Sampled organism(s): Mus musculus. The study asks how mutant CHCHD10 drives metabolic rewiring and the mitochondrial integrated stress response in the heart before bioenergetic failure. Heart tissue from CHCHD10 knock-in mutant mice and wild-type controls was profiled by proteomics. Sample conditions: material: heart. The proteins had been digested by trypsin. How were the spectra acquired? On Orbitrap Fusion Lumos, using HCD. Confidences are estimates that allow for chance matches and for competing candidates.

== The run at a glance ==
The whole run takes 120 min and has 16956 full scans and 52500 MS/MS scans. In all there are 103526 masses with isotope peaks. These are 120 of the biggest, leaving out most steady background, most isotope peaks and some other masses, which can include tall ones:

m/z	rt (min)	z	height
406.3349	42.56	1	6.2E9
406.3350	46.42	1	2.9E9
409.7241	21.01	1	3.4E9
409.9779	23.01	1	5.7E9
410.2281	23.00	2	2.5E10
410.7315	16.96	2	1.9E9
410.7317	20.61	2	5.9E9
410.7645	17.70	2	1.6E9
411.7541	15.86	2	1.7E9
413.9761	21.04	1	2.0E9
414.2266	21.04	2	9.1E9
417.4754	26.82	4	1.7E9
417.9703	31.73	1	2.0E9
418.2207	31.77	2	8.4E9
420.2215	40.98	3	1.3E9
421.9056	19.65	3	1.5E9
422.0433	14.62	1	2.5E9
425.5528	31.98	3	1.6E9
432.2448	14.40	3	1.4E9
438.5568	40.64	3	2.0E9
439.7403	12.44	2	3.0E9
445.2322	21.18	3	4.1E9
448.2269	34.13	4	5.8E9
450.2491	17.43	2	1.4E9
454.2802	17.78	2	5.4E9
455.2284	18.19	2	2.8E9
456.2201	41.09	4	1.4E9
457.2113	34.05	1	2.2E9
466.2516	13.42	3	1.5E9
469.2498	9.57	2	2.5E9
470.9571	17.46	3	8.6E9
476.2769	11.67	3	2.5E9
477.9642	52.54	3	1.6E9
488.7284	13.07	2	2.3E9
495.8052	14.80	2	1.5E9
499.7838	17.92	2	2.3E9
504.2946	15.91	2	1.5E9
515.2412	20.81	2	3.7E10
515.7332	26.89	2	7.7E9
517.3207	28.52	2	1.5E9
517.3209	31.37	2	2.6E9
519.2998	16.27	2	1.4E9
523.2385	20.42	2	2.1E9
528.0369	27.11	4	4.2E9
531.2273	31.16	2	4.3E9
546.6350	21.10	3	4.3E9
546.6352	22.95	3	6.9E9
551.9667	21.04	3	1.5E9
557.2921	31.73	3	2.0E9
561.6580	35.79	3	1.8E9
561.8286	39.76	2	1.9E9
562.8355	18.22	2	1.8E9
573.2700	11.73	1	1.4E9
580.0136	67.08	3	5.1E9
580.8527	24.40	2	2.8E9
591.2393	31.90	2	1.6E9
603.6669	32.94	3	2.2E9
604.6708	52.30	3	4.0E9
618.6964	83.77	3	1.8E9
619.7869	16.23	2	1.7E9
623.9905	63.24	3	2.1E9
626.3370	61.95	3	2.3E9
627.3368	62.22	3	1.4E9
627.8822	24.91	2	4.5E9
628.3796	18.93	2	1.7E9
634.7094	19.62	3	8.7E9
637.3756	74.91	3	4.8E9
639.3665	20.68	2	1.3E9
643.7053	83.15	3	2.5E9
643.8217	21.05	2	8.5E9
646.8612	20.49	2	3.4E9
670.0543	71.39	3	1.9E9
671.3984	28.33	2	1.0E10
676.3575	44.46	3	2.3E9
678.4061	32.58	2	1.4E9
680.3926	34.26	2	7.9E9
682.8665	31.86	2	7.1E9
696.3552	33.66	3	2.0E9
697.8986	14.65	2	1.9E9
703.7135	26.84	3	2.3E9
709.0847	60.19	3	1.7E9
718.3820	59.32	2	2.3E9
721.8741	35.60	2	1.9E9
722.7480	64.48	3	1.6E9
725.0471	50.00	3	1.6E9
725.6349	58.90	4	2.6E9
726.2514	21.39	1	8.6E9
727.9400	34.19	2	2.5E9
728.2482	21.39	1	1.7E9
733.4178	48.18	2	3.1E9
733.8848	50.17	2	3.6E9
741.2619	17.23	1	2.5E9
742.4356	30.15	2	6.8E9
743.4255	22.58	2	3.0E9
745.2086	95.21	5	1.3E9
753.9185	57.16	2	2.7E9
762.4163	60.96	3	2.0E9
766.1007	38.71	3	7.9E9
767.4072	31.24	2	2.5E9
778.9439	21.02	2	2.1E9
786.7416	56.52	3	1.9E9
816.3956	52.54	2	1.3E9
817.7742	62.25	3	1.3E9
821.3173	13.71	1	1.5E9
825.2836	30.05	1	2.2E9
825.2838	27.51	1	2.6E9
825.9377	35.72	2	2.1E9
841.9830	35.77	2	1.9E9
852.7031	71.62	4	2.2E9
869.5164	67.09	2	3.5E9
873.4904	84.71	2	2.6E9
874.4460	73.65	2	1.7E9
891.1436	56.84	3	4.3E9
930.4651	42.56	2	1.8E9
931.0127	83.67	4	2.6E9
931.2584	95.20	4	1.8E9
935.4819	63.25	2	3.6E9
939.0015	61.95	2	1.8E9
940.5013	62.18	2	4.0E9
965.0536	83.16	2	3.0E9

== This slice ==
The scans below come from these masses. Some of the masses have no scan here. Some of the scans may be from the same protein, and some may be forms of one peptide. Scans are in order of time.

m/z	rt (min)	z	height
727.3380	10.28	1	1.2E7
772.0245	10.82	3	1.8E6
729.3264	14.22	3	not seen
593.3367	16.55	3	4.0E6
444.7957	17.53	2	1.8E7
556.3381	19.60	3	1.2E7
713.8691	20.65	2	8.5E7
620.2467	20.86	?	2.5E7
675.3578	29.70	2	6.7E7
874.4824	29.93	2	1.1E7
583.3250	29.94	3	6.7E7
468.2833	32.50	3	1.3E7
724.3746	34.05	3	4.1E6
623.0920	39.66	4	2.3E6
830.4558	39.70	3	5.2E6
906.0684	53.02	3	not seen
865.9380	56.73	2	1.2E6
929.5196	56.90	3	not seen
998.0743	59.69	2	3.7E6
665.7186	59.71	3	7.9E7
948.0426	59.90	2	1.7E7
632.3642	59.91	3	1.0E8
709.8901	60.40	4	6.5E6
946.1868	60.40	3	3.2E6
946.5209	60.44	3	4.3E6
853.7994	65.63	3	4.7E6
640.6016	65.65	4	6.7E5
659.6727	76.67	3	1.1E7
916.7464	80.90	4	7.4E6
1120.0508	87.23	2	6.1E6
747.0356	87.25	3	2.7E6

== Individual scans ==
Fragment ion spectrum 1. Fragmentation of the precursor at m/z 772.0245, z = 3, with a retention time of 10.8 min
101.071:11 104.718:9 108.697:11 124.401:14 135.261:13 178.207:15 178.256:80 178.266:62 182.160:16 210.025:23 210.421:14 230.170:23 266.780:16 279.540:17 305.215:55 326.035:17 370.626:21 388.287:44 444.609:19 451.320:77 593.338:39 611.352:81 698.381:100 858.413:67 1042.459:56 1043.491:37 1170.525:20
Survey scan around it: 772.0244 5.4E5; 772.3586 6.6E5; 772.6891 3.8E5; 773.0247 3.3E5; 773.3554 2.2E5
Interpretation: K[TMTpro]C[Carbamidomethyl]SC[Carbamidomethyl]SDQTGQC[Carbamidomethyl]SC[Carbamidomethyl]K[TMTpro], probable, 95%
Protein: Laminin subunit alpha-2 (Lama2, Q60675)
Marked peaks: imm. Q (101.071); tag ion (305.215); y1 (451.320); b2 (593.338); y2 (611.352); y3 (698.381); y4 (858.413); b6 (1042.459); y6 (1043.491); b7 (1170.525)

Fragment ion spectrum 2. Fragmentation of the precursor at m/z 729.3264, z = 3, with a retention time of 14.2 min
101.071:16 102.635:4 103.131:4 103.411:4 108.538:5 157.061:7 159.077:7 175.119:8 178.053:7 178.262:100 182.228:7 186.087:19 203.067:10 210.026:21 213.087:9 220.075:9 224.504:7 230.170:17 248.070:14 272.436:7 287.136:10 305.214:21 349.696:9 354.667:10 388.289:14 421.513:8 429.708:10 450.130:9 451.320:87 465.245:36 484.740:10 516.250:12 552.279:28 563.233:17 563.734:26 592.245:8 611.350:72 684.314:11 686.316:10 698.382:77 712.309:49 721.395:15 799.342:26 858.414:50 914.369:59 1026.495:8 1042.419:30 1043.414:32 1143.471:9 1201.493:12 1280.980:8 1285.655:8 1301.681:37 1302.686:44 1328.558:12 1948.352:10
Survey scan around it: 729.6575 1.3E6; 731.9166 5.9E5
Against scan 1, the neutral mass is about 128.09 Da lighter. The peaks in common include scan 1's y1, y2, y3 and y4. Moved by the same mass: that scan's b2 to 465.245 (b1 here), b6 to 914.369 (b5 here), b7 to 1042.419 (b6 here).
Interpretation: [TMTpro]-C[Carbamidomethyl]SC[Carbamidomethyl]SDQTGQC[Carbamidomethyl]SC[Carbamidomethyl]K[TMTpro], confident, 99%
Protein: Laminin subunit alpha-2 (Lama2, Q60675)
Marked peaks: imm. Q (101.071); int. TG (159.077); int. GQ (186.087); int. SD (203.067); int. SC[Carbamidomethyl]-CO (220.075); int. SC[Carbamidomethyl] (248.070); int. QTG (287.136); tag ion (305.214); y3²⁺ (349.696); y4²⁺ (429.708); int. SC[Carbamidomethyl]SD (450.130); y1 (451.320); b1 (465.245); y5-H2O²⁺ (484.740); b2 (552.279); y2 (611.350); a3 (684.314); y3 (698.382); b3 (712.309); b4 (799.342); y4 (858.414); b5 (914.369); b6 (1042.419); b6 isotope (1043.414); b7 (1143.471); b9 (1328.558)

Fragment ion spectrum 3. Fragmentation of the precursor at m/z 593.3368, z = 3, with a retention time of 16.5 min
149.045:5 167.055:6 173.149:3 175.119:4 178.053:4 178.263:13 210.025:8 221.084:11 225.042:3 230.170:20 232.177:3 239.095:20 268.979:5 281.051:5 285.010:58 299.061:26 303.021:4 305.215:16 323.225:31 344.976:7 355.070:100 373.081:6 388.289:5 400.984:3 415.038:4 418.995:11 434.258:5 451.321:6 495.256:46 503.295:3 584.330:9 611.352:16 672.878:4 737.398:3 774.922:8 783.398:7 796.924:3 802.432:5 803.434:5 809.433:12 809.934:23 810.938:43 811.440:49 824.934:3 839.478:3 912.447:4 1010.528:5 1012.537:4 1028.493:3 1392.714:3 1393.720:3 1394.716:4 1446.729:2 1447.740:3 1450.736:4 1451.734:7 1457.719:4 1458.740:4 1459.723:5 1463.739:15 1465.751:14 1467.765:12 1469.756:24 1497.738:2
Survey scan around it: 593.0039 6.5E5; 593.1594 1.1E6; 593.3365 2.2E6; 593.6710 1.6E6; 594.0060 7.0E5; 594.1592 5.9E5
Interpretation: [TMTpro]-EK[TMTpro]EGDC[Carbamidomethyl]K[TMTpro], probable, 90%
Protein: Laminin subunit alpha-2 (Lama2, Q60675)
Marked peaks: tag ion (305.215); b1 (434.258); y1 (451.321); b5²⁺ (584.330); y2 (611.352); y6²⁺ (672.878); y4 (783.398); y5 (912.447)

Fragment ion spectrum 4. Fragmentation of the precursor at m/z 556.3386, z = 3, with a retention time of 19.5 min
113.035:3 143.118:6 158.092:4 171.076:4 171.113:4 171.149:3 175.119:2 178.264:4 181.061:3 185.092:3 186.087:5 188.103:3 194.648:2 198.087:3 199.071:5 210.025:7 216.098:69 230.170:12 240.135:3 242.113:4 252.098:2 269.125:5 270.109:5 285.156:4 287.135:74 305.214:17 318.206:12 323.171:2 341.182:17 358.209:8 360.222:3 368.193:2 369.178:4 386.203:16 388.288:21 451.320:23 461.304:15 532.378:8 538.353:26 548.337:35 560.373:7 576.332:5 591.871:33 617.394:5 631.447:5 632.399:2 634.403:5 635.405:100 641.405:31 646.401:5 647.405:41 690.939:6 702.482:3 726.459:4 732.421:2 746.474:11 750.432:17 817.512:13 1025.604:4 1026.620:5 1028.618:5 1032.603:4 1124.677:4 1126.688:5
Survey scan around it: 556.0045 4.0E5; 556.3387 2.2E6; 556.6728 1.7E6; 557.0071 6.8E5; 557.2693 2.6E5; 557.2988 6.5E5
Interpretation: TNAVVK[TMTpro]DPSK[TMTpro], confident, 99%
Protein: Laminin subunit alpha-2 (Lama2, Q60675)
Marked peaks: int. AV-CO (143.118); int. NA-CO (158.092); int. AV (171.113); int. PS (185.092); int. NA (186.087); a2 (188.103); b2-H2O (198.087); b2-NH3 (199.071); b2 (216.098); b3-H2O (269.125); b3-NH3 (270.109); int. NAV (285.156); b3 (287.135); tag ion (305.214); y3²⁺ (318.206); a4 (358.209); b4-H2O (368.193); b4-NH3 (369.178); b4 (386.203); y1 (451.320); int. VK[TMTpro] (532.378); y2 (538.353); int. K[TMTpro]D (548.337); y5²⁺ (591.871); y3-H2O (617.394); int. VVK[TMTpro] (631.447); y6-H2O²⁺ (632.399); y3 (635.405); y6²⁺ (641.405); int. VK[TMTpro]D (647.405); y7²⁺ (690.939); int. AVVK[TMTpro] (702.482); y8²⁺ (726.459); y4-H2O (732.421); int. VVK[TMTpro]D (746.474); y4 (750.432); b7 (1032.603)

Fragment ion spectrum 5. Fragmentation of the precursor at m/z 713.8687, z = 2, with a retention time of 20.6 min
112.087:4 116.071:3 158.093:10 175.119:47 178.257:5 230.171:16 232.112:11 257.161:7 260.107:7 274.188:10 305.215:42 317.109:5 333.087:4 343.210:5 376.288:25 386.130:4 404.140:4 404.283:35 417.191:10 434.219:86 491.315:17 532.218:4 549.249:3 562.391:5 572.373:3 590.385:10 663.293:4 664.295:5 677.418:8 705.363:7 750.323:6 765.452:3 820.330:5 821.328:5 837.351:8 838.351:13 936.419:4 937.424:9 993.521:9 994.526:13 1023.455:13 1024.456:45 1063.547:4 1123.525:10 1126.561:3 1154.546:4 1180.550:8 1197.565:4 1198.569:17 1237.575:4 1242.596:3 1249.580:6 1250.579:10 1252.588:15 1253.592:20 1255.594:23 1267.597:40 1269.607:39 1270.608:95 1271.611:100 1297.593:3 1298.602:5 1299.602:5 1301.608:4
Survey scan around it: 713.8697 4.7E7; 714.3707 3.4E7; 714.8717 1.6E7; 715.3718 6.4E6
Interpretation: [TMTpro]-VSVSSGGDC[Carbamidomethyl]VR, confident, 99%
Protein: Laminin subunit alpha-2 (Lama2, Q60675)
Marked peaks: imm. R-NH3 (112.087); y1-NH3 (158.093); y1 (175.119); y2-NH3 (257.161); y2 (274.188); tag ion (305.215); int. SGGD (317.109); int. GDC[Carbamidomethyl] (333.087); a1 (376.288); b1 (404.283); y3-NH3 (417.191); y3 (434.219); b2 (491.315); y4-NH3 (532.218); y4 (549.249); a3 (562.391); b3-H2O (572.373); b3 (590.385); y6 (663.293); b4 (677.418); precursor-NH3²⁺ (705.363); y7 (750.323); y8-NH3 (820.330); y8 (837.351); y9 (936.419); b8 (993.521); y10 (1023.455)

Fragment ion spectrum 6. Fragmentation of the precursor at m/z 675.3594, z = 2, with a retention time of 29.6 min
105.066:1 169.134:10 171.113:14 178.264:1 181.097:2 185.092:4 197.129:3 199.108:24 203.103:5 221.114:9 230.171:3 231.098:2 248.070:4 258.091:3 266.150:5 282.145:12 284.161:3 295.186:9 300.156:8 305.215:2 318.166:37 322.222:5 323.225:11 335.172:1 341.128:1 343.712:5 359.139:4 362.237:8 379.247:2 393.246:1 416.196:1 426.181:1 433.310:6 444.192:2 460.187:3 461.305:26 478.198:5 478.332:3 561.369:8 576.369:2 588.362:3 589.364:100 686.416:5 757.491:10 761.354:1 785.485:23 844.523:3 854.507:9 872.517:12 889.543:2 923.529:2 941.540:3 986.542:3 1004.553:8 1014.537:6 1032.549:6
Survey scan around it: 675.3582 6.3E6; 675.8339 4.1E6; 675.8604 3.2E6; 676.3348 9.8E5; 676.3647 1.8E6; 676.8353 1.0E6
Interpretation: [TMTpro]-GVQPVSC[Carbamidomethyl]PTT, confident, 99%
Protein: Laminin subunit alpha-2 (Lama2, Q60675)
Marked peaks: int. PV-CO (169.134); int. PT-CO (171.113); int. PT-H2O (181.097); int. PV (197.129); int. PT (199.108); y2-H2O (203.103); y2 (221.114); int. SC[Carbamidomethyl] (248.070); int. C[Carbamidomethyl]P (258.091); int. PVS-H2O (266.150); int. PVS (284.161); y3-H2O (300.156); tag ion (305.215); y3 (318.166); int. C[Carbamidomethyl]PT-H2O (341.128); int. C[Carbamidomethyl]PT (359.139); b1 (362.237); a2 (433.310); int. PVSC[Carbamidomethyl] (444.192); y4-H2O (460.187); b2 (461.305); y4 (478.198); a3 (561.369); b3 (589.364); b4 (686.416); a5 (757.491); y7 (761.354); b5 (785.485); a6 (844.523); b6-H2O (854.507); b6 (872.517); a7 (1004.553); b7-H2O (1014.537); b7 (1032.549)

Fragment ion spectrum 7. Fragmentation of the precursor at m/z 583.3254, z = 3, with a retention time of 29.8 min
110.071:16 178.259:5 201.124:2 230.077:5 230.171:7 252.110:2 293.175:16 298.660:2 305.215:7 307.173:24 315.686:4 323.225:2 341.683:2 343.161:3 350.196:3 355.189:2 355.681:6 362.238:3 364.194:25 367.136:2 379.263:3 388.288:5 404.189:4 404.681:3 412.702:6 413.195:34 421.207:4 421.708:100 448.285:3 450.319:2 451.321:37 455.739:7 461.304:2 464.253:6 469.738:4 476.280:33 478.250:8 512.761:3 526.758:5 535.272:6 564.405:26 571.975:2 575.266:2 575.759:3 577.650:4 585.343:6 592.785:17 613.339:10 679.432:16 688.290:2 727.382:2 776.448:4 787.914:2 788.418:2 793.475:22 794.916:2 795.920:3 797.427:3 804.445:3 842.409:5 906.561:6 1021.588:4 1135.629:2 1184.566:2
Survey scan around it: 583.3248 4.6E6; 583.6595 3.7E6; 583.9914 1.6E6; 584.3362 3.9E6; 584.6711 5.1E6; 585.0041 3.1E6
Interpretation: [TMTpro]-GNHNDLNDLK[TMTpro], confident, 99%
Protein: Laminin subunit alpha-2 (Lama2, Q60675)
Marked peaks: imm. H (110.071); int. ND (230.077); int. NH (252.110); b3-NH3²⁺ (298.660); tag ion (305.215); b3²⁺ (307.173); int. NDL (343.161); b4-H2O²⁺ (355.189); b4-NH3²⁺ (355.681); b1 (362.238); b4²⁺ (364.194); int. HND (367.136); b5-H2O²⁺ (412.702); b5-NH3²⁺ (413.195); b5²⁺ (421.708); a2 (448.285); y1 (451.321); b6-NH3²⁺ (469.738); b2 (476.280); b6²⁺ (478.250); b7-NH3²⁺ (526.758); b7²⁺ (535.272); y2 (564.405); precursor-NH3³⁺ (577.650); a3 (585.343); b8²⁺ (592.785); b3 (613.339); y3 (679.432); b4 (727.382); y4-NH3 (776.448); y4 (793.475); b5 (842.409); y5 (906.561); y6 (1021.588); y7 (1135.629); b8 (1184.566)

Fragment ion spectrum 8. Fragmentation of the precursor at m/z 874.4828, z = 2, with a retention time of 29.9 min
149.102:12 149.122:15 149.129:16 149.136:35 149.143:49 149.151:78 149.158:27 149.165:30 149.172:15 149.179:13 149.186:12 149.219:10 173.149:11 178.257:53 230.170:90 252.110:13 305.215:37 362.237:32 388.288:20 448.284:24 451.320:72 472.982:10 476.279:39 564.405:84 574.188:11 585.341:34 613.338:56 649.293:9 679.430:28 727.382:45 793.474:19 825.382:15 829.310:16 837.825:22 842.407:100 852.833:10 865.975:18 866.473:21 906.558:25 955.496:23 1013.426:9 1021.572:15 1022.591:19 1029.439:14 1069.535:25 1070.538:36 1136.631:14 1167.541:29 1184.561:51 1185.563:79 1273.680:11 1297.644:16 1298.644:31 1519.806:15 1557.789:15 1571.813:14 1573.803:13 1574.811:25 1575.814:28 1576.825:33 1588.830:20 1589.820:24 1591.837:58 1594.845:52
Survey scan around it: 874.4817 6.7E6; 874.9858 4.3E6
The same neutral mass as scan 7, in a different charge state and at about the same time. Recurring here: scan 7's b4, b5, b8, y1, y2, y3, y4 and y5.
Interpretation: [TMTpro]-GNHNDLNDLK[TMTpro], confident, 99%
Protein: Laminin subunit alpha-2 (Lama2, Q60675)
Marked peaks: tag ion (305.215); b1 (362.237); a2 (448.284); y1 (451.320); b2 (476.279); y2 (564.405); a3 (585.341); b3 (613.338); y3 (679.430); b4 (727.382); y4 (793.474); b5-NH3 (825.382); b5 (842.407); precursor-NH3²⁺ (865.975); precursor-NH3²⁺ isotope (866.473); y5 (906.558); b6 (955.496); b7 (1069.535); b8-NH3 (1167.541); b8 (1184.561); b9 (1297.644)

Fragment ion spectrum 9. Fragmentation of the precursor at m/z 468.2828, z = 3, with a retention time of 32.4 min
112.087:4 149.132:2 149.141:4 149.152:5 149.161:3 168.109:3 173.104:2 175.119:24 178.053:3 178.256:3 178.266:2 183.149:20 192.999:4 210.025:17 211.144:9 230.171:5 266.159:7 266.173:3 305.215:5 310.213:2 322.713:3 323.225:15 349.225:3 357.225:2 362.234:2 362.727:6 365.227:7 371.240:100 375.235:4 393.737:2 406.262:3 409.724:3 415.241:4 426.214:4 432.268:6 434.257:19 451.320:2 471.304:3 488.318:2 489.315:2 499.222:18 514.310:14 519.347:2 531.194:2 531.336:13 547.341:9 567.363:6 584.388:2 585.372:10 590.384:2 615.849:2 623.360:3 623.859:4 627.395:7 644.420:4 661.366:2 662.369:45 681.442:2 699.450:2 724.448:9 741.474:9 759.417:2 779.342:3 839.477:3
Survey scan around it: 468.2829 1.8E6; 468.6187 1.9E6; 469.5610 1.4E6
Interpretation: [TMTpro]-EIDPIVTRR, confident, 99%
Protein: Laminin subunit alpha-2 (Lama2, Q60675)
Marked peaks: imm. R-NH3 (112.087); y1 (175.119); int. PI-CO (183.149); int. PI (211.144); y4²⁺ (266.173); tag ion (305.215); int. PIV (310.213); y5²⁺ (322.713); int. VTR (357.225); y6-H2O²⁺ (362.234); y6-NH3²⁺ (362.727); y6²⁺ (371.240); a1 (406.262); y3-NH3 (415.241); y3 (432.268); b1 (434.257); y4-NH3 (514.310); a2 (519.347); y4 (531.336); b2 (547.341); int. PIVTR (567.363); y5-NH3 (627.395); y5 (644.420); b3 (662.369); y6-NH3 (724.448); y6 (741.474); b4 (759.417); y7-NH3 (839.477)

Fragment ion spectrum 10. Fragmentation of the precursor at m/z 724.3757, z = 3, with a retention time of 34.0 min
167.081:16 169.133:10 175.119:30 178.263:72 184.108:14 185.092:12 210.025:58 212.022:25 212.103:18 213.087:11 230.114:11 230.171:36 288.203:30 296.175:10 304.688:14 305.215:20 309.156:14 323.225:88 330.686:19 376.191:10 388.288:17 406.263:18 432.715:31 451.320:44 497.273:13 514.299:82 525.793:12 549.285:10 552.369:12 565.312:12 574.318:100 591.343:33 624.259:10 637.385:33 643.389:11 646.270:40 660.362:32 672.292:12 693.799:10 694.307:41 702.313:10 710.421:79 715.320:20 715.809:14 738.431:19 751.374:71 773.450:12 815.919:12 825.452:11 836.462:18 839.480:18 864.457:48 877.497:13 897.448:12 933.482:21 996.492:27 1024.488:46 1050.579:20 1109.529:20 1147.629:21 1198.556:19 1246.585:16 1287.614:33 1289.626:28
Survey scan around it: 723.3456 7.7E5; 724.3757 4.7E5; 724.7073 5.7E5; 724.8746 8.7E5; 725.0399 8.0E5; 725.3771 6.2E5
Interpretation: [TMTpro]-TGQC[Carbamidomethyl]IC[Carbamidomethyl]PPNTTGEK[TMTpro], confident, 99%
Protein: Laminin subunit alpha-2 (Lama2, Q60675)
Marked peaks: tag ion (305.215); int. PPN (309.156); b1 (406.263); y1 (451.320); y7²⁺ (525.793); y8-H2O²⁺ (565.312); y8²⁺ (574.318); b3 (591.343); y3 (637.385); y4 (738.431); b4 (751.374); a5 (836.462); y5 (839.480); b5 (864.457); a6 (996.492); b6 (1024.488); y7 (1050.579); y8 (1147.629)

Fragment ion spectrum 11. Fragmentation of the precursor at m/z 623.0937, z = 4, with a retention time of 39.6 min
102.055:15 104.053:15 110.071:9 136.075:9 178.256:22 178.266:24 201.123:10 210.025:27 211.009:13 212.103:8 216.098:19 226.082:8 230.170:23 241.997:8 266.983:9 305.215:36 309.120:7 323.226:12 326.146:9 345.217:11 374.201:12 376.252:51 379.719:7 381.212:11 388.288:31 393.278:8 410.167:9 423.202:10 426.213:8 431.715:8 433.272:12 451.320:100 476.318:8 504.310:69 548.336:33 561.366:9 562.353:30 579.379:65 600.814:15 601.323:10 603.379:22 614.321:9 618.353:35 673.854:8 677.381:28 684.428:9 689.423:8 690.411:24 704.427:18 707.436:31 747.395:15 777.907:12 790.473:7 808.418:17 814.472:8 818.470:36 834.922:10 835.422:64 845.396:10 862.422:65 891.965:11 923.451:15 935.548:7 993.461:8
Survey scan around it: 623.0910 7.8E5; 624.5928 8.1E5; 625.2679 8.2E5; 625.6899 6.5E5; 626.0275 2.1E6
Interpretation: [TMTpro]-AQNEDMEK[TMTpro]DLQQK[TMTpro], confident, 99%
Protein: Laminin subunit alpha-2 (Lama2, Q60675)
Marked peaks: imm. E (102.055); imm. M (104.053); tag ion (305.215); b1 (376.252); y1 (451.320); a2 (476.318); b2 (504.310); int. K[TMTpro]D (548.336); y2-H2O (561.366); y2-NH3 (562.353); y2 (579.379); b3-NH3 (601.323); b3 (618.353); int. EK[TMTpro]D (677.381); y6²⁺ (684.428); y3-H2O (689.423); y3-NH3 (690.411); y3 (707.436); b4 (747.395); b8²⁺ (777.907); int. DMEK[TMTpro] (808.418); y8²⁺ (814.472); b9²⁺ (835.422); b5-NH3 (845.396); b5 (862.422); b10²⁺ (891.965); y5 (935.548); b6 (993.461)

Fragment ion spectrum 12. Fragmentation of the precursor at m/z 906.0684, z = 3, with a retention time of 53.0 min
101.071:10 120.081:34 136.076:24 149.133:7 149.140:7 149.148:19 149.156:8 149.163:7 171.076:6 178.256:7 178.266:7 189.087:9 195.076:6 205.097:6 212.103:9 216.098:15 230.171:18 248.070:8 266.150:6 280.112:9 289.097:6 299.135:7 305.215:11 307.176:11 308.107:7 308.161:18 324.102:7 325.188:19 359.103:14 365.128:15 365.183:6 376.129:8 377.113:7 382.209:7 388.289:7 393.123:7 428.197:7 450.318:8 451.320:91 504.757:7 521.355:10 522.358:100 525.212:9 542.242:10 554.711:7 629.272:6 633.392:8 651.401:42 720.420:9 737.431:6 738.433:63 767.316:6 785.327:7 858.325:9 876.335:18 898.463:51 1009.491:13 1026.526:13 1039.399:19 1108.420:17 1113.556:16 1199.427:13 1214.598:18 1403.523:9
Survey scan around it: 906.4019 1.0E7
Interpretation: NPLGC[Carbamidomethyl]SSC[Carbamidomethyl]YC[Carbamidomethyl]FGVTSQC[Carbamidomethyl]SEAK[TMTpro], confident, 99%
Protein: Laminin subunit alpha-2 (Lama2, Q60675)
Marked peaks: imm. Q (101.071); imm. F (120.081); imm. Y (136.076); int. TS-H2O (171.076); int. TS (189.087); b2-NH3 (195.076); int. FG (205.097); b2 (212.103); int. SQ (216.098); int. C[Carbamidomethyl]S (248.070); int. C[Carbamidomethyl]F-CO (280.112); int. QC[Carbamidomethyl] (289.097); tag ion (305.215); b3-H2O (307.176); int. C[Carbamidomethyl]F (308.107); b3-NH3 (308.161); int. C[Carbamidomethyl]Y (324.102); b3 (325.188); int. C[Carbamidomethyl]SE-H2O (359.103); int. C[Carbamidomethyl]FG (365.128); b4-NH3 (365.183); int. SQC[Carbamidomethyl] (376.129); int. C[Carbamidomethyl]SE (377.113); b4 (382.209); int. PLGC[Carbamidomethyl] (428.197); y1 (451.320); y6-H2O²⁺ (504.757); y2 (522.358); b5-NH3 (525.212); b5 (542.242); b6 (629.272); y3-H2O (633.392); y3 (651.401); y4-H2O (720.420); y4 (738.433); b8-H2O (858.325); b8 (876.335); y5 (898.463); y6-NH3 (1009.491); y6 (1026.526); b9 (1039.399); y7 (1113.556); b10 (1199.427); y8 (1214.598); b12 (1403.523)

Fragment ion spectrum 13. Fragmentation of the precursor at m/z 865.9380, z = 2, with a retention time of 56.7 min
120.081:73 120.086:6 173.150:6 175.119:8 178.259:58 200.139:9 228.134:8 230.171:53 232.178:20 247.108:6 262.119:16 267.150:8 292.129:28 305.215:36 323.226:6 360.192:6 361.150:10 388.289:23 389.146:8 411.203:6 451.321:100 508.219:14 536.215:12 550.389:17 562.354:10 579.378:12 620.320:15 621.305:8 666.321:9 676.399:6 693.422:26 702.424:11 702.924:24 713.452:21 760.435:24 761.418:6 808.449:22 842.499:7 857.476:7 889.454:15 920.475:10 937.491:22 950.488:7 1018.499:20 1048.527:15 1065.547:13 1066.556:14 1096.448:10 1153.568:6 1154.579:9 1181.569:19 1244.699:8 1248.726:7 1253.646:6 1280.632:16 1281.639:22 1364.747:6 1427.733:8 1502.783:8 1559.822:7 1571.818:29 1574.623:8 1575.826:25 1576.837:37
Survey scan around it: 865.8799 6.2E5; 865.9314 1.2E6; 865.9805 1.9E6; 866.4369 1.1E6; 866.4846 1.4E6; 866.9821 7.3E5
Interpretation: SGFFNLQEDNQK[TMTpro], confident, 99%
Protein: Laminin subunit alpha-2 (Lama2, Q60675)
Marked peaks: imm. F (120.081); b3 (292.129); tag ion (305.215); y1 (451.321); b5-NH3 (536.215); y2-NH3 (562.354); y2 (579.378); b6 (666.321); y3-NH3 (676.399); y3 (693.422); y4 (808.449); y5 (937.491); y6-NH3 (1048.527); y6 (1065.547); y6 isotope (1066.556)

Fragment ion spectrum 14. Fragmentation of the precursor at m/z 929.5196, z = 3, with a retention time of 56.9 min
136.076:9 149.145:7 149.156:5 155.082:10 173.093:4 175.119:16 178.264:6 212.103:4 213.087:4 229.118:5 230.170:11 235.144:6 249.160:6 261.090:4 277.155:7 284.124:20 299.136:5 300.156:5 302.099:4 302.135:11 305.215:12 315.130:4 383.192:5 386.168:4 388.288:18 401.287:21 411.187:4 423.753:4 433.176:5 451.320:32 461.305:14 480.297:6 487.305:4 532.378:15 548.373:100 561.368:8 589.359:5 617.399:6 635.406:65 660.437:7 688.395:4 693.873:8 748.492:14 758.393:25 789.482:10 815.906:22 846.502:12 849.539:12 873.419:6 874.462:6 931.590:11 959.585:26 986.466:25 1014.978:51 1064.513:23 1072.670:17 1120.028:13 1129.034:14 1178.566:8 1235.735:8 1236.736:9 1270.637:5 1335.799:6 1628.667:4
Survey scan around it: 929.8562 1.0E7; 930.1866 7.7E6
Interpretation: VK[TMTpro]QEGILYVDDASSQTISPK[TMTpro], confident, 99%
Protein: Laminin subunit alpha-2 (Lama2, Q60675)
Marked peaks: imm. Y (136.076); int. LY-CO (249.160); int. LY (277.155); int. EGI (300.156); int. DDA (302.099); tag ion (305.215); int. QEG (315.130); b5²⁺ (423.753); y1 (451.320); b6²⁺ (480.297); b2 (532.378); y2 (548.373); int. K[TMTpro]Q (561.368); y3-H2O (617.399); y3 (635.406); b3 (660.437); y4 (748.492); b4 (789.482); b5 (846.502); y5 (849.539); a6 (931.590); b6 (959.585); b7 (1072.670); b8 (1235.735); b8 isotope (1236.736)

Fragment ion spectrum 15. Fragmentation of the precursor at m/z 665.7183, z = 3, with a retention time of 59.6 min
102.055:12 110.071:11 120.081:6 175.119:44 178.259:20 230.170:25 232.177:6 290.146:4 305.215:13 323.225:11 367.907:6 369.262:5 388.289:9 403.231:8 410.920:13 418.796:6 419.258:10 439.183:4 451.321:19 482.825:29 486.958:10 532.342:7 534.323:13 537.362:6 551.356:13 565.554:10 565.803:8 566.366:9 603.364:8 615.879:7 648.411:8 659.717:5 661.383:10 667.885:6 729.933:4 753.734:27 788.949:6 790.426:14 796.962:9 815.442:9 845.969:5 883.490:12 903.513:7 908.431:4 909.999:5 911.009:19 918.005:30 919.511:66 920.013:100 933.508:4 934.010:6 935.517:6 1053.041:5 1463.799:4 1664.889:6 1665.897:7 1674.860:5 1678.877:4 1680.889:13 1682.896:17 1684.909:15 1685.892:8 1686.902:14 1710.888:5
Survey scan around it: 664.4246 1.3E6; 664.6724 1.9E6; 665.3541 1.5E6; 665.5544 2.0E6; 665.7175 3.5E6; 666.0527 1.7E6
Interpretation: [TMTpro]-NLEELQK[TMTpro]EIDR, confident, 99%
Protein: Laminin subunit alpha-2 (Lama2, Q60675)
Marked peaks: imm. E (102.055); y1 (175.119); y2 (290.146); tag ion (305.215); y3 (403.231); b1 (419.258); b2 (532.342); y7²⁺ (603.364); precursor-H2O³⁺ (659.717); b3 (661.383); y8²⁺ (667.885); y10²⁺ (788.949); b4 (790.426); b8²⁺ (796.962); b5 (903.513); b10²⁺ (911.009); y9 (1463.799)

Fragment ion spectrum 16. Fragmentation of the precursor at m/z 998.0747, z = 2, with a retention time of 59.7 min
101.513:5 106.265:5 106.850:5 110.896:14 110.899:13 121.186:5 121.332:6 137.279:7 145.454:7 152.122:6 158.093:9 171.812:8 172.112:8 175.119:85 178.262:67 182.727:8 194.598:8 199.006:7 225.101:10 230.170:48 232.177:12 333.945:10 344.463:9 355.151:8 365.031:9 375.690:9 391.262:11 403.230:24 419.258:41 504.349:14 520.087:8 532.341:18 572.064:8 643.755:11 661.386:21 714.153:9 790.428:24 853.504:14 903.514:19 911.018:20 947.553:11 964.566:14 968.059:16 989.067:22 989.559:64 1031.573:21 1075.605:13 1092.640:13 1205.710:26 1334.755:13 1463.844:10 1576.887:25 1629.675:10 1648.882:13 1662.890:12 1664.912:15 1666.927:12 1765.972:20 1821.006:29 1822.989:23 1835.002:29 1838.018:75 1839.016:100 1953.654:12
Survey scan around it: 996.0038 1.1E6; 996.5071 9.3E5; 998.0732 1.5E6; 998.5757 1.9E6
The same neutral mass as scan 15, in a different charge state and at about the same time. Shared peaks include that scan's b1, b2, b3, b4, b5, b10²⁺, y1 and y3.
Interpretation: [TMTpro]-NLEELQK[TMTpro]EIDR, confident, 99%
Protein: Laminin subunit alpha-2 (Lama2, Q60675)
Marked peaks: y1-NH3 (158.093); y1 (175.119); a1 (391.262); y3 (403.230); b1 (419.258); a2 (504.349); b2 (532.341); b3 (661.386); b4 (790.428); b9²⁺ (853.504); b5 (903.514); b10²⁺ (911.018); y5-NH3 (947.553); y5 (964.566); precursor-H2O²⁺ (989.067); precursor-NH3²⁺ (989.559); b6 (1031.573); y6-NH3 (1075.605); y6 (1092.640); y7 (1205.710); y8 (1334.755); y10 (1576.887); b10 (1821.006)

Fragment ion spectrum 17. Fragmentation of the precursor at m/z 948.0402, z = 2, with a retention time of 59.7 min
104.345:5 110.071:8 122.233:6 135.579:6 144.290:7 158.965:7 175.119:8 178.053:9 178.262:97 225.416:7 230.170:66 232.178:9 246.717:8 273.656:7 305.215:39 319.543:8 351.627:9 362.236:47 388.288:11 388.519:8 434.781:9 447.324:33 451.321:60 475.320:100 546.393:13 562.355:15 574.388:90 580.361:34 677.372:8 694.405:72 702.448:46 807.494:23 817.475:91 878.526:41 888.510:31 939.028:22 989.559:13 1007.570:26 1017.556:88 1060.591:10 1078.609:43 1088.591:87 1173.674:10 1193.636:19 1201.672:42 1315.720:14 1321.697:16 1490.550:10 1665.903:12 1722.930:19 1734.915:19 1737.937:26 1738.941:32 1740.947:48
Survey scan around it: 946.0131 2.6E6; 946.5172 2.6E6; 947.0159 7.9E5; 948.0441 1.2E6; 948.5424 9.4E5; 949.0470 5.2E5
Interpretation: [TMTpro]-GLVQDAEAINEK[TMTpro], confident, 99%
Protein: Laminin subunit alpha-2 (Lama2, Q60675)
Marked peaks: tag ion (305.215); b1 (362.236); a2 (447.324); y1 (451.321); b2 (475.320); a3 (546.393); y2-H2O (562.355); b3 (574.388); y2 (580.361); y3 (694.405); b4 (702.448); y4 (807.494); b5 (817.475); y5 (878.526); b6 (888.510); precursor-H2O²⁺ (939.028); y6-H2O (989.559); y6 (1007.570); b7 (1017.556); y7-H2O (1060.591); y7 (1078.609); b8 (1088.591); a9 (1173.674); y8 (1193.636); b9 (1201.672); b10 (1315.720); y9 (1321.697)

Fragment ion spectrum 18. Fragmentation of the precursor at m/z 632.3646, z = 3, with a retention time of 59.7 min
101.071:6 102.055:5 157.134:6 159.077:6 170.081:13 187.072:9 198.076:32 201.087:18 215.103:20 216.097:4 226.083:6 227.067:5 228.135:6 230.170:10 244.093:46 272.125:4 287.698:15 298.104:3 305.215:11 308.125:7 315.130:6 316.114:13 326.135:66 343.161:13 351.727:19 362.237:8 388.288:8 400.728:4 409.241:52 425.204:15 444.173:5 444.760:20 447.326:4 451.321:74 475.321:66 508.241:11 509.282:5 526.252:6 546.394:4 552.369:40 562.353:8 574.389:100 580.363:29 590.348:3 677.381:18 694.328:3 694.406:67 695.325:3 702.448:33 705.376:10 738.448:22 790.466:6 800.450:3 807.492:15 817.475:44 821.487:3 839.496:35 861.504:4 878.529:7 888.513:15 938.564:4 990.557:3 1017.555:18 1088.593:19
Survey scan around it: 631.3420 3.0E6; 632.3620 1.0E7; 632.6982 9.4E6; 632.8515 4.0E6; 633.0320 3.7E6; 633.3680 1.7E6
Same neutral mass as scan 17, in a different charge state and at about the same time. Shared peaks include that scan's b6, b7, b8, y1, y2, y3, y4 and y5.
Interpretation: [TMTpro]-GLVQDAEAINEK[TMTpro], confident, 99%
Protein: Laminin subunit alpha-2 (Lama2, Q60675)
Marked peaks: imm. Q (101.071); imm. E (102.055); int. DA-CO (159.077); int. DA (187.072); int. AE (201.087); int. QD-CO (216.097); int. VQ (228.135); int. QD (244.093); int. AEA (272.125); int. DAE-H2O (298.104); tag ion (305.215); int. QDA (315.130); int. DAE (316.114); int. VQD (343.161); b1 (362.237); int. QDAE (444.173); a2 (447.326); y1 (451.321); b2 (475.321); a3 (546.394); y2-H2O (562.353); b3 (574.389); y2 (580.363); y3-NH3 (677.381); y3 (694.406); b4 (702.448); y4-NH3 (790.466); b5-NH3 (800.450); y4 (807.492); b5 (817.475); y5-NH3 (861.504); y5 (878.529); b6 (888.513); b7 (1017.555); b8 (1088.593)

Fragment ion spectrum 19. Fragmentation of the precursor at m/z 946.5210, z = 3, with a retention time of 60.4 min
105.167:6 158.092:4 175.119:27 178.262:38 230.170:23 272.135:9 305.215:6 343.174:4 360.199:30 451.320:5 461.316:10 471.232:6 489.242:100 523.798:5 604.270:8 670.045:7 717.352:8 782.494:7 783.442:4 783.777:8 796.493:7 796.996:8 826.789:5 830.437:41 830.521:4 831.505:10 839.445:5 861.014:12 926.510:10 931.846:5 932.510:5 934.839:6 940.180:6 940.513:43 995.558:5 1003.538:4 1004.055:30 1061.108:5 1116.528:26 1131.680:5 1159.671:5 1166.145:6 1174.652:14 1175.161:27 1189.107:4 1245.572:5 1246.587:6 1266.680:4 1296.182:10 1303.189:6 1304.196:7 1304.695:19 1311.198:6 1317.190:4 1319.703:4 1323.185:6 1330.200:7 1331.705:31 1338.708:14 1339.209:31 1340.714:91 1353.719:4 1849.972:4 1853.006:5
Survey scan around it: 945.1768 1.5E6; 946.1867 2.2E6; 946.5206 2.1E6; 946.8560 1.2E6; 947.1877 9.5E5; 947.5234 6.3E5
Interpretation: [TMTpro]-RQIENTLK[TMTpro]EGNDILDEANR isolated at M+1, confident, 99%
Protein: Laminin subunit alpha-2 (Lama2, Q60675)
Marked peaks: y1-NH3 (158.092); y1 (175.119); y2-NH3 (272.135); tag ion (305.215); y3-NH3 (343.174); y3 (360.199); b1 (461.316); y4-H2O (471.232); y4 (489.242); b6²⁺ (523.798); y5 (604.270); y6 (717.352); b8²⁺ (796.493); b8²⁺ isotope (796.996); y7 (830.437); b4 (831.505); y12²⁺ (839.445); b9²⁺ (861.014); precursor-H2O³⁺ (940.180); precursor-NH3³⁺ (940.513); b12²⁺ (1004.055); y10 (1116.528); a7 (1131.680); b7 (1159.671); b15-NH3²⁺ (1166.145); b15²⁺ (1174.652); b15²⁺ isotope (1175.161); y11 (1245.572)

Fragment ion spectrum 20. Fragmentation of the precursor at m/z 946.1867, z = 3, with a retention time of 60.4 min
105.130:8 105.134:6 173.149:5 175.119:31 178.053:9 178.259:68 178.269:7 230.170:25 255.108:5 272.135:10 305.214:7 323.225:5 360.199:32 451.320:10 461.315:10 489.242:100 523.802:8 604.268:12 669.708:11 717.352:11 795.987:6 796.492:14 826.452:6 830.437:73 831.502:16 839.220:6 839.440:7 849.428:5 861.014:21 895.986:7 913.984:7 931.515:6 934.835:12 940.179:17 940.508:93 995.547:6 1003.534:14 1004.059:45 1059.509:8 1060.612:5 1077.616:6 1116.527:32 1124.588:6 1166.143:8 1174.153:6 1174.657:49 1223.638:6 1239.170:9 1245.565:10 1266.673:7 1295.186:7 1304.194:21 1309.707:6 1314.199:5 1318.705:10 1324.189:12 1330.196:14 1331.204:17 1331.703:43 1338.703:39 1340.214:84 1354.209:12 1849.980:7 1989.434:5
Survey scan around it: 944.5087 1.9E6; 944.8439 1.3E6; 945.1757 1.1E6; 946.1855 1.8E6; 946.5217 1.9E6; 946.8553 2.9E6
Interpretation: [TMTpro]-RQIENTLK[TMTpro]EGNDILDEANR, confident, 99%
Protein: Laminin subunit alpha-2 (Lama2, Q60675)
Marked peaks: y1 (175.119); y2-NH3 (272.135); tag ion (305.214); y3 (360.199); b1 (461.315); y4 (489.242); b6²⁺ (523.802); y5 (604.268); y6 (717.352); b8²⁺ (796.492); y7 (830.437); b4 (831.502); y12²⁺ (839.440); b9²⁺ (861.014); y13²⁺ (895.986); precursor-H2O³⁺ (940.179); precursor-NH3³⁺ (940.508); b12-NH3²⁺ (995.547); y15²⁺ (1003.534); b12²⁺ (1004.059); y9 (1059.509); y10 (1116.527); y17²⁺ (1124.588); b15-NH3²⁺ (1166.143); b15²⁺ (1174.657); b16²⁺ (1239.170); y11 (1245.565)

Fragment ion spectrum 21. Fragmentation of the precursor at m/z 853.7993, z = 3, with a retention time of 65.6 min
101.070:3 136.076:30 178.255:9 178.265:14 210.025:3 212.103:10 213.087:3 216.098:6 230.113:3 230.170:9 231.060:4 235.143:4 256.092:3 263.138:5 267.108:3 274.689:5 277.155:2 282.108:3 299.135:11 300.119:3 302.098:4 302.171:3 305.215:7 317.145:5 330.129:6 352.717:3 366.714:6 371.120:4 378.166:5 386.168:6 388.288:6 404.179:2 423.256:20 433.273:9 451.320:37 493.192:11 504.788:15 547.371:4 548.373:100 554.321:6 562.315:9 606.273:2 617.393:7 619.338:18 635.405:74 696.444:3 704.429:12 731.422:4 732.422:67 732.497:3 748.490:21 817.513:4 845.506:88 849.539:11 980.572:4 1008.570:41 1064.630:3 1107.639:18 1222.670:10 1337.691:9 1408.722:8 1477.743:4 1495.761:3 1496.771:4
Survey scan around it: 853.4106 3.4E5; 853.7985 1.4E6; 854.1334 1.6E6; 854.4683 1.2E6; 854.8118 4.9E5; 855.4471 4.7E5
Against scan 14, the neutral mass is about 227.16 Da lighter. The peaks in common include that scan's y1, y2, y3, y4 and y5. Moved by the same mass: scan 14's b3 to 433.273 (b1 here), b4 to 562.315 (b2 here), b5 to 619.338 (b3 here), b6 to 732.422 (b4 here), b7 to 845.506 (b5 here).
Interpretation: [TMTpro]-QEGILYVDDASSQTISPK[TMTpro], confident, 99%
Protein: Laminin subunit alpha-2 (Lama2, Q60675)
Marked peaks: imm. Q (101.070); imm. Y (136.076); int. QT-H2O (212.103); int. SQ (216.098); int. QT (230.113); int. DD (231.060); int. YV-CO (235.143); int. YV (263.138); y2²⁺ (274.689); int. LY (277.155); int. SQT-H2O (299.135); int. DDA (302.098); int. TIS (302.171); tag ion (305.215); int. SQT (317.145); int. VDD (330.129); int. YVD (378.166); int. SSQT (404.179); b1 (433.273); y1 (451.320); int. YVDD (493.192); y2 (548.373); b2 (562.315); y3-H2O (617.393); b3 (619.338); y3 (635.405); a4 (704.429); b4 (732.422); y4 (748.490); a5 (817.513); b5 (845.506); y5 (849.539); a6 (980.572); b6 (1008.570); y7 (1064.630); b7 (1107.639); b8 (1222.670); b9 (1337.691); b10 (1408.722); b11-H2O (1477.743); b11 (1495.761); b11 isotope (1496.771)

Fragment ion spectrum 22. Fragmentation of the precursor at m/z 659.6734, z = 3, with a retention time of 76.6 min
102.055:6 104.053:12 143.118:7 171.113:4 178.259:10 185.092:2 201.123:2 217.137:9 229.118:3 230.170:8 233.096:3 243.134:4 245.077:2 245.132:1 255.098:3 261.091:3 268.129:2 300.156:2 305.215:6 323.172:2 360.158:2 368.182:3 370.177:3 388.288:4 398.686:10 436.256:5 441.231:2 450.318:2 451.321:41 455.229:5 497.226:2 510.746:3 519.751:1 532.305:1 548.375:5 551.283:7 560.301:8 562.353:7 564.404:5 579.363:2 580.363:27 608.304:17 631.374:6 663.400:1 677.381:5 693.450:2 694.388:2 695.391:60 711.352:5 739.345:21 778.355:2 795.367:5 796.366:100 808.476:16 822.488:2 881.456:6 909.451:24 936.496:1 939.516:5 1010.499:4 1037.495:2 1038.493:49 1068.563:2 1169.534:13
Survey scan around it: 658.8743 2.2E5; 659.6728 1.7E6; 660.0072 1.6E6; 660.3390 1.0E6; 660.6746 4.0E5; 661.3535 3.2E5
Interpretation: [TMTpro]-MDGMGIEMIDEK[TMTpro], confident, 99%
Protein: Laminin subunit alpha-2 (Lama2, Q60675)
Marked peaks: imm. E (102.055); imm. M (104.053); int. GI-CO (143.118); int. GI (171.113); int. ID-CO (201.123); int. MI-CO (217.137); int. ID (229.118); int. EM-CO (233.096); int. IE (243.134); int. DE (245.077); int. MI (245.132); int. EM (261.091); int. GIE (300.156); tag ion (305.215); int. MID (360.158); b1 (436.256); y1 (451.321); b2 (551.283); y2-H2O (562.353); y2 (580.363); b3 (608.304); y3-H2O (677.381); y3 (695.391); a4 (711.352); b4 (739.345); b5-H2O (778.355); b5 (796.366); y4 (808.476); a6 (881.456); b6 (909.451); y5 (939.516); a7 (1010.499); b7 (1038.493); y6 (1068.563); b8 (1169.534)

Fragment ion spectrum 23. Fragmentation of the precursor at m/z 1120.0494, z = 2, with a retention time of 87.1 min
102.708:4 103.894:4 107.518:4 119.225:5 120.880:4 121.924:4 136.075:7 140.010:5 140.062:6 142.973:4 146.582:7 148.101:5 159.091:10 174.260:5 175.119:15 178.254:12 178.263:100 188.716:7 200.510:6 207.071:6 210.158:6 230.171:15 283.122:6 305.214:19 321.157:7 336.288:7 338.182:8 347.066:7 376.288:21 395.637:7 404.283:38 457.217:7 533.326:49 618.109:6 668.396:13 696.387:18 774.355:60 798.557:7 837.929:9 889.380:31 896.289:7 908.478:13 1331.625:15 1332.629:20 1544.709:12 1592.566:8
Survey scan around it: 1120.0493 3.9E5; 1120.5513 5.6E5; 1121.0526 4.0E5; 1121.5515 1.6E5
Interpretation: [TMTpro]-VEYPDLTIDDSYWYR, confident, 99%
Protein: Laminin subunit alpha-2 (Lama2, Q60675)
Marked peaks: imm. Y (136.075); imm. W (159.091); y1 (175.119); tag ion (305.214); y2-NH3 (321.157); y2 (338.182); a1 (376.288); b1 (404.283); b2 (533.326); a3 (668.396); b3 (696.387); y5 (774.355); y6 (889.380); y10 (1331.625); y10 isotope (1332.629)

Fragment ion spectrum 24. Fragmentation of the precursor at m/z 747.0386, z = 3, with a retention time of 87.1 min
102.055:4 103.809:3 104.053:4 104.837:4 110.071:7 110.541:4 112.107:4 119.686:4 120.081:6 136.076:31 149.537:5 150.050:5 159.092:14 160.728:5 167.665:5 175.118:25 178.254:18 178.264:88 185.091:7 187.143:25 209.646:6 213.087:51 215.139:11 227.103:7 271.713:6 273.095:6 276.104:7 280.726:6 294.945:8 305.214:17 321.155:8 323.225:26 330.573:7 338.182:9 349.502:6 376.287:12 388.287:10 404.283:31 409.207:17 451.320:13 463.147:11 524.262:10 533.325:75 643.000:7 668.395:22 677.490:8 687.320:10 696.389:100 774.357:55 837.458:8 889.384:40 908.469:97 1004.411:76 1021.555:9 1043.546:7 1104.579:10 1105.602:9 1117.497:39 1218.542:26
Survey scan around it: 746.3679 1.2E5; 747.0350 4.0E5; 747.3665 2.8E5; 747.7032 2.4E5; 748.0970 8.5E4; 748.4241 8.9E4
Same neutral mass as scan 23, in a different charge state and at about the same time. Recurring here: that scan's b1, b2, b3, y1, y2, y5 and y6.
Interpretation: [TMTpro]-VEYPDLTIDDSYWYR, confident, 99%
Protein: Laminin subunit alpha-2 (Lama2, Q60675)
Marked peaks: imm. E (102.055); imm. Y (136.076); imm. W (159.092); y1 (175.118); int. PD-CO (185.091); int. LT-CO (187.143); int. PD (213.087); int. LT (215.139); tag ion (305.214); y2-NH3 (321.155); y2 (338.182); a1 (376.287); b1 (404.283); y3 (524.262); b2 (533.325); a3 (668.395); y4 (687.320); b3 (696.389); y5 (774.357); y6 (889.384); b5 (908.469); y7 (1004.411); b6 (1021.555); y8 (1117.497); y9 (1218.542)

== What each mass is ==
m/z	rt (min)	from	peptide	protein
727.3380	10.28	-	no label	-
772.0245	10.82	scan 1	K[TMTpro]C[Carbamidomethyl]SC[Carbamidomethyl]SDQTGQC[Carbamidomethyl]SC[Carbamidomethyl]K[TMTpro]	Lama2
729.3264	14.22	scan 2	[TMTpro]-C[Carbamidomethyl]SC[Carbamidomethyl]SDQTGQC[Carbamidomethyl]SC[Carbamidomethyl]K[TMTpro]	Lama2
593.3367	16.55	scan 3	[TMTpro]-EK[TMTpro]EGDC[Carbamidomethyl]K[TMTpro]	Lama2
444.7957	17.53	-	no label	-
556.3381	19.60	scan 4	TNAVVK[TMTpro]DPSK[TMTpro]	Lama2
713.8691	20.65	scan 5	[TMTpro]-VSVSSGGDC[Carbamidomethyl]VR	Lama2
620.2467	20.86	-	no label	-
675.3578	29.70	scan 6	[TMTpro]-GVQPVSC[Carbamidomethyl]PTT	Lama2
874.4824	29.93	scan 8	[TMTpro]-GNHNDLNDLK[TMTpro]	Lama2
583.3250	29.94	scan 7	[TMTpro]-GNHNDLNDLK[TMTpro]	Lama2
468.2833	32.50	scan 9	[TMTpro]-EIDPIVTRR	Lama2
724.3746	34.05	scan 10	[TMTpro]-TGQC[Carbamidomethyl]IC[Carbamidomethyl]PPNTTGEK[TMTpro]	Lama2
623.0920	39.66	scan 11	[TMTpro]-AQNEDMEK[TMTpro]DLQQK[TMTpro]	Lama2
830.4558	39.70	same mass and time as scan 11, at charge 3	[TMTpro]-AQNEDMEK[TMTpro]DLQQK[TMTpro]	Lama2
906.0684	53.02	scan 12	NPLGC[Carbamidomethyl]SSC[Carbamidomethyl]YC[Carbamidomethyl]FGVTSQC[Carbamidomethyl]SEAK[TMTpro]	Lama2
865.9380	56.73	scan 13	SGFFNLQEDNQK[TMTpro]	Lama2
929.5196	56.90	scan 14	VK[TMTpro]QEGILYVDDASSQTISPK[TMTpro]	Lama2
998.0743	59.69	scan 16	[TMTpro]-NLEELQK[TMTpro]EIDR	Lama2
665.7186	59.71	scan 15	[TMTpro]-NLEELQK[TMTpro]EIDR	Lama2
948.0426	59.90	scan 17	[TMTpro]-GLVQDAEAINEK[TMTpro]	Lama2
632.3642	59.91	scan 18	[TMTpro]-GLVQDAEAINEK[TMTpro]	Lama2
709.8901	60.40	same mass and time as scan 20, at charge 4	[TMTpro]-RQIENTLK[TMTpro]EGNDILDEANR	Lama2
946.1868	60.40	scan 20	[TMTpro]-RQIENTLK[TMTpro]EGNDILDEANR	Lama2
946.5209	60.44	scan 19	[TMTpro]-RQIENTLK[TMTpro]EGNDILDEANR isolated at M+1	Lama2
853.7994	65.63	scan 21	[TMTpro]-QEGILYVDDASSQTISPK[TMTpro]	Lama2
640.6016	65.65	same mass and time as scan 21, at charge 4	[TMTpro]-QEGILYVDDASSQTISPK[TMTpro]	Lama2
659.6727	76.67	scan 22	[TMTpro]-MDGMGIEMIDEK[TMTpro]	Lama2
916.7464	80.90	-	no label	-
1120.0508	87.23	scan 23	[TMTpro]-VEYPDLTIDDSYWYR	Lama2
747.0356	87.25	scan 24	[TMTpro]-VEYPDLTIDDSYWYR	Lama2

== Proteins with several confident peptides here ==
- Scans 1, 2, 3, 4, 5, 6, 7, 8, 9, 10, 11, 12, 13, 14, 15, 16, 17, 18, 19, 20, 21, 22, 23 and 24: 19 peptides of Laminin subunit alpha-2 (Lama2, Q60675). These scans cover residues 261-269, 498-509, 1023-1036, 1120-1133, 1155-1175, 1680-1691, 1709-1719, 1759-1771, 1822-1840, 1986-1995, 2075-2084, 2142-2152, 2213-2227, 2316-2322, 2851-2870, 2981-2992 and 3109-3118 of its 3118 residues.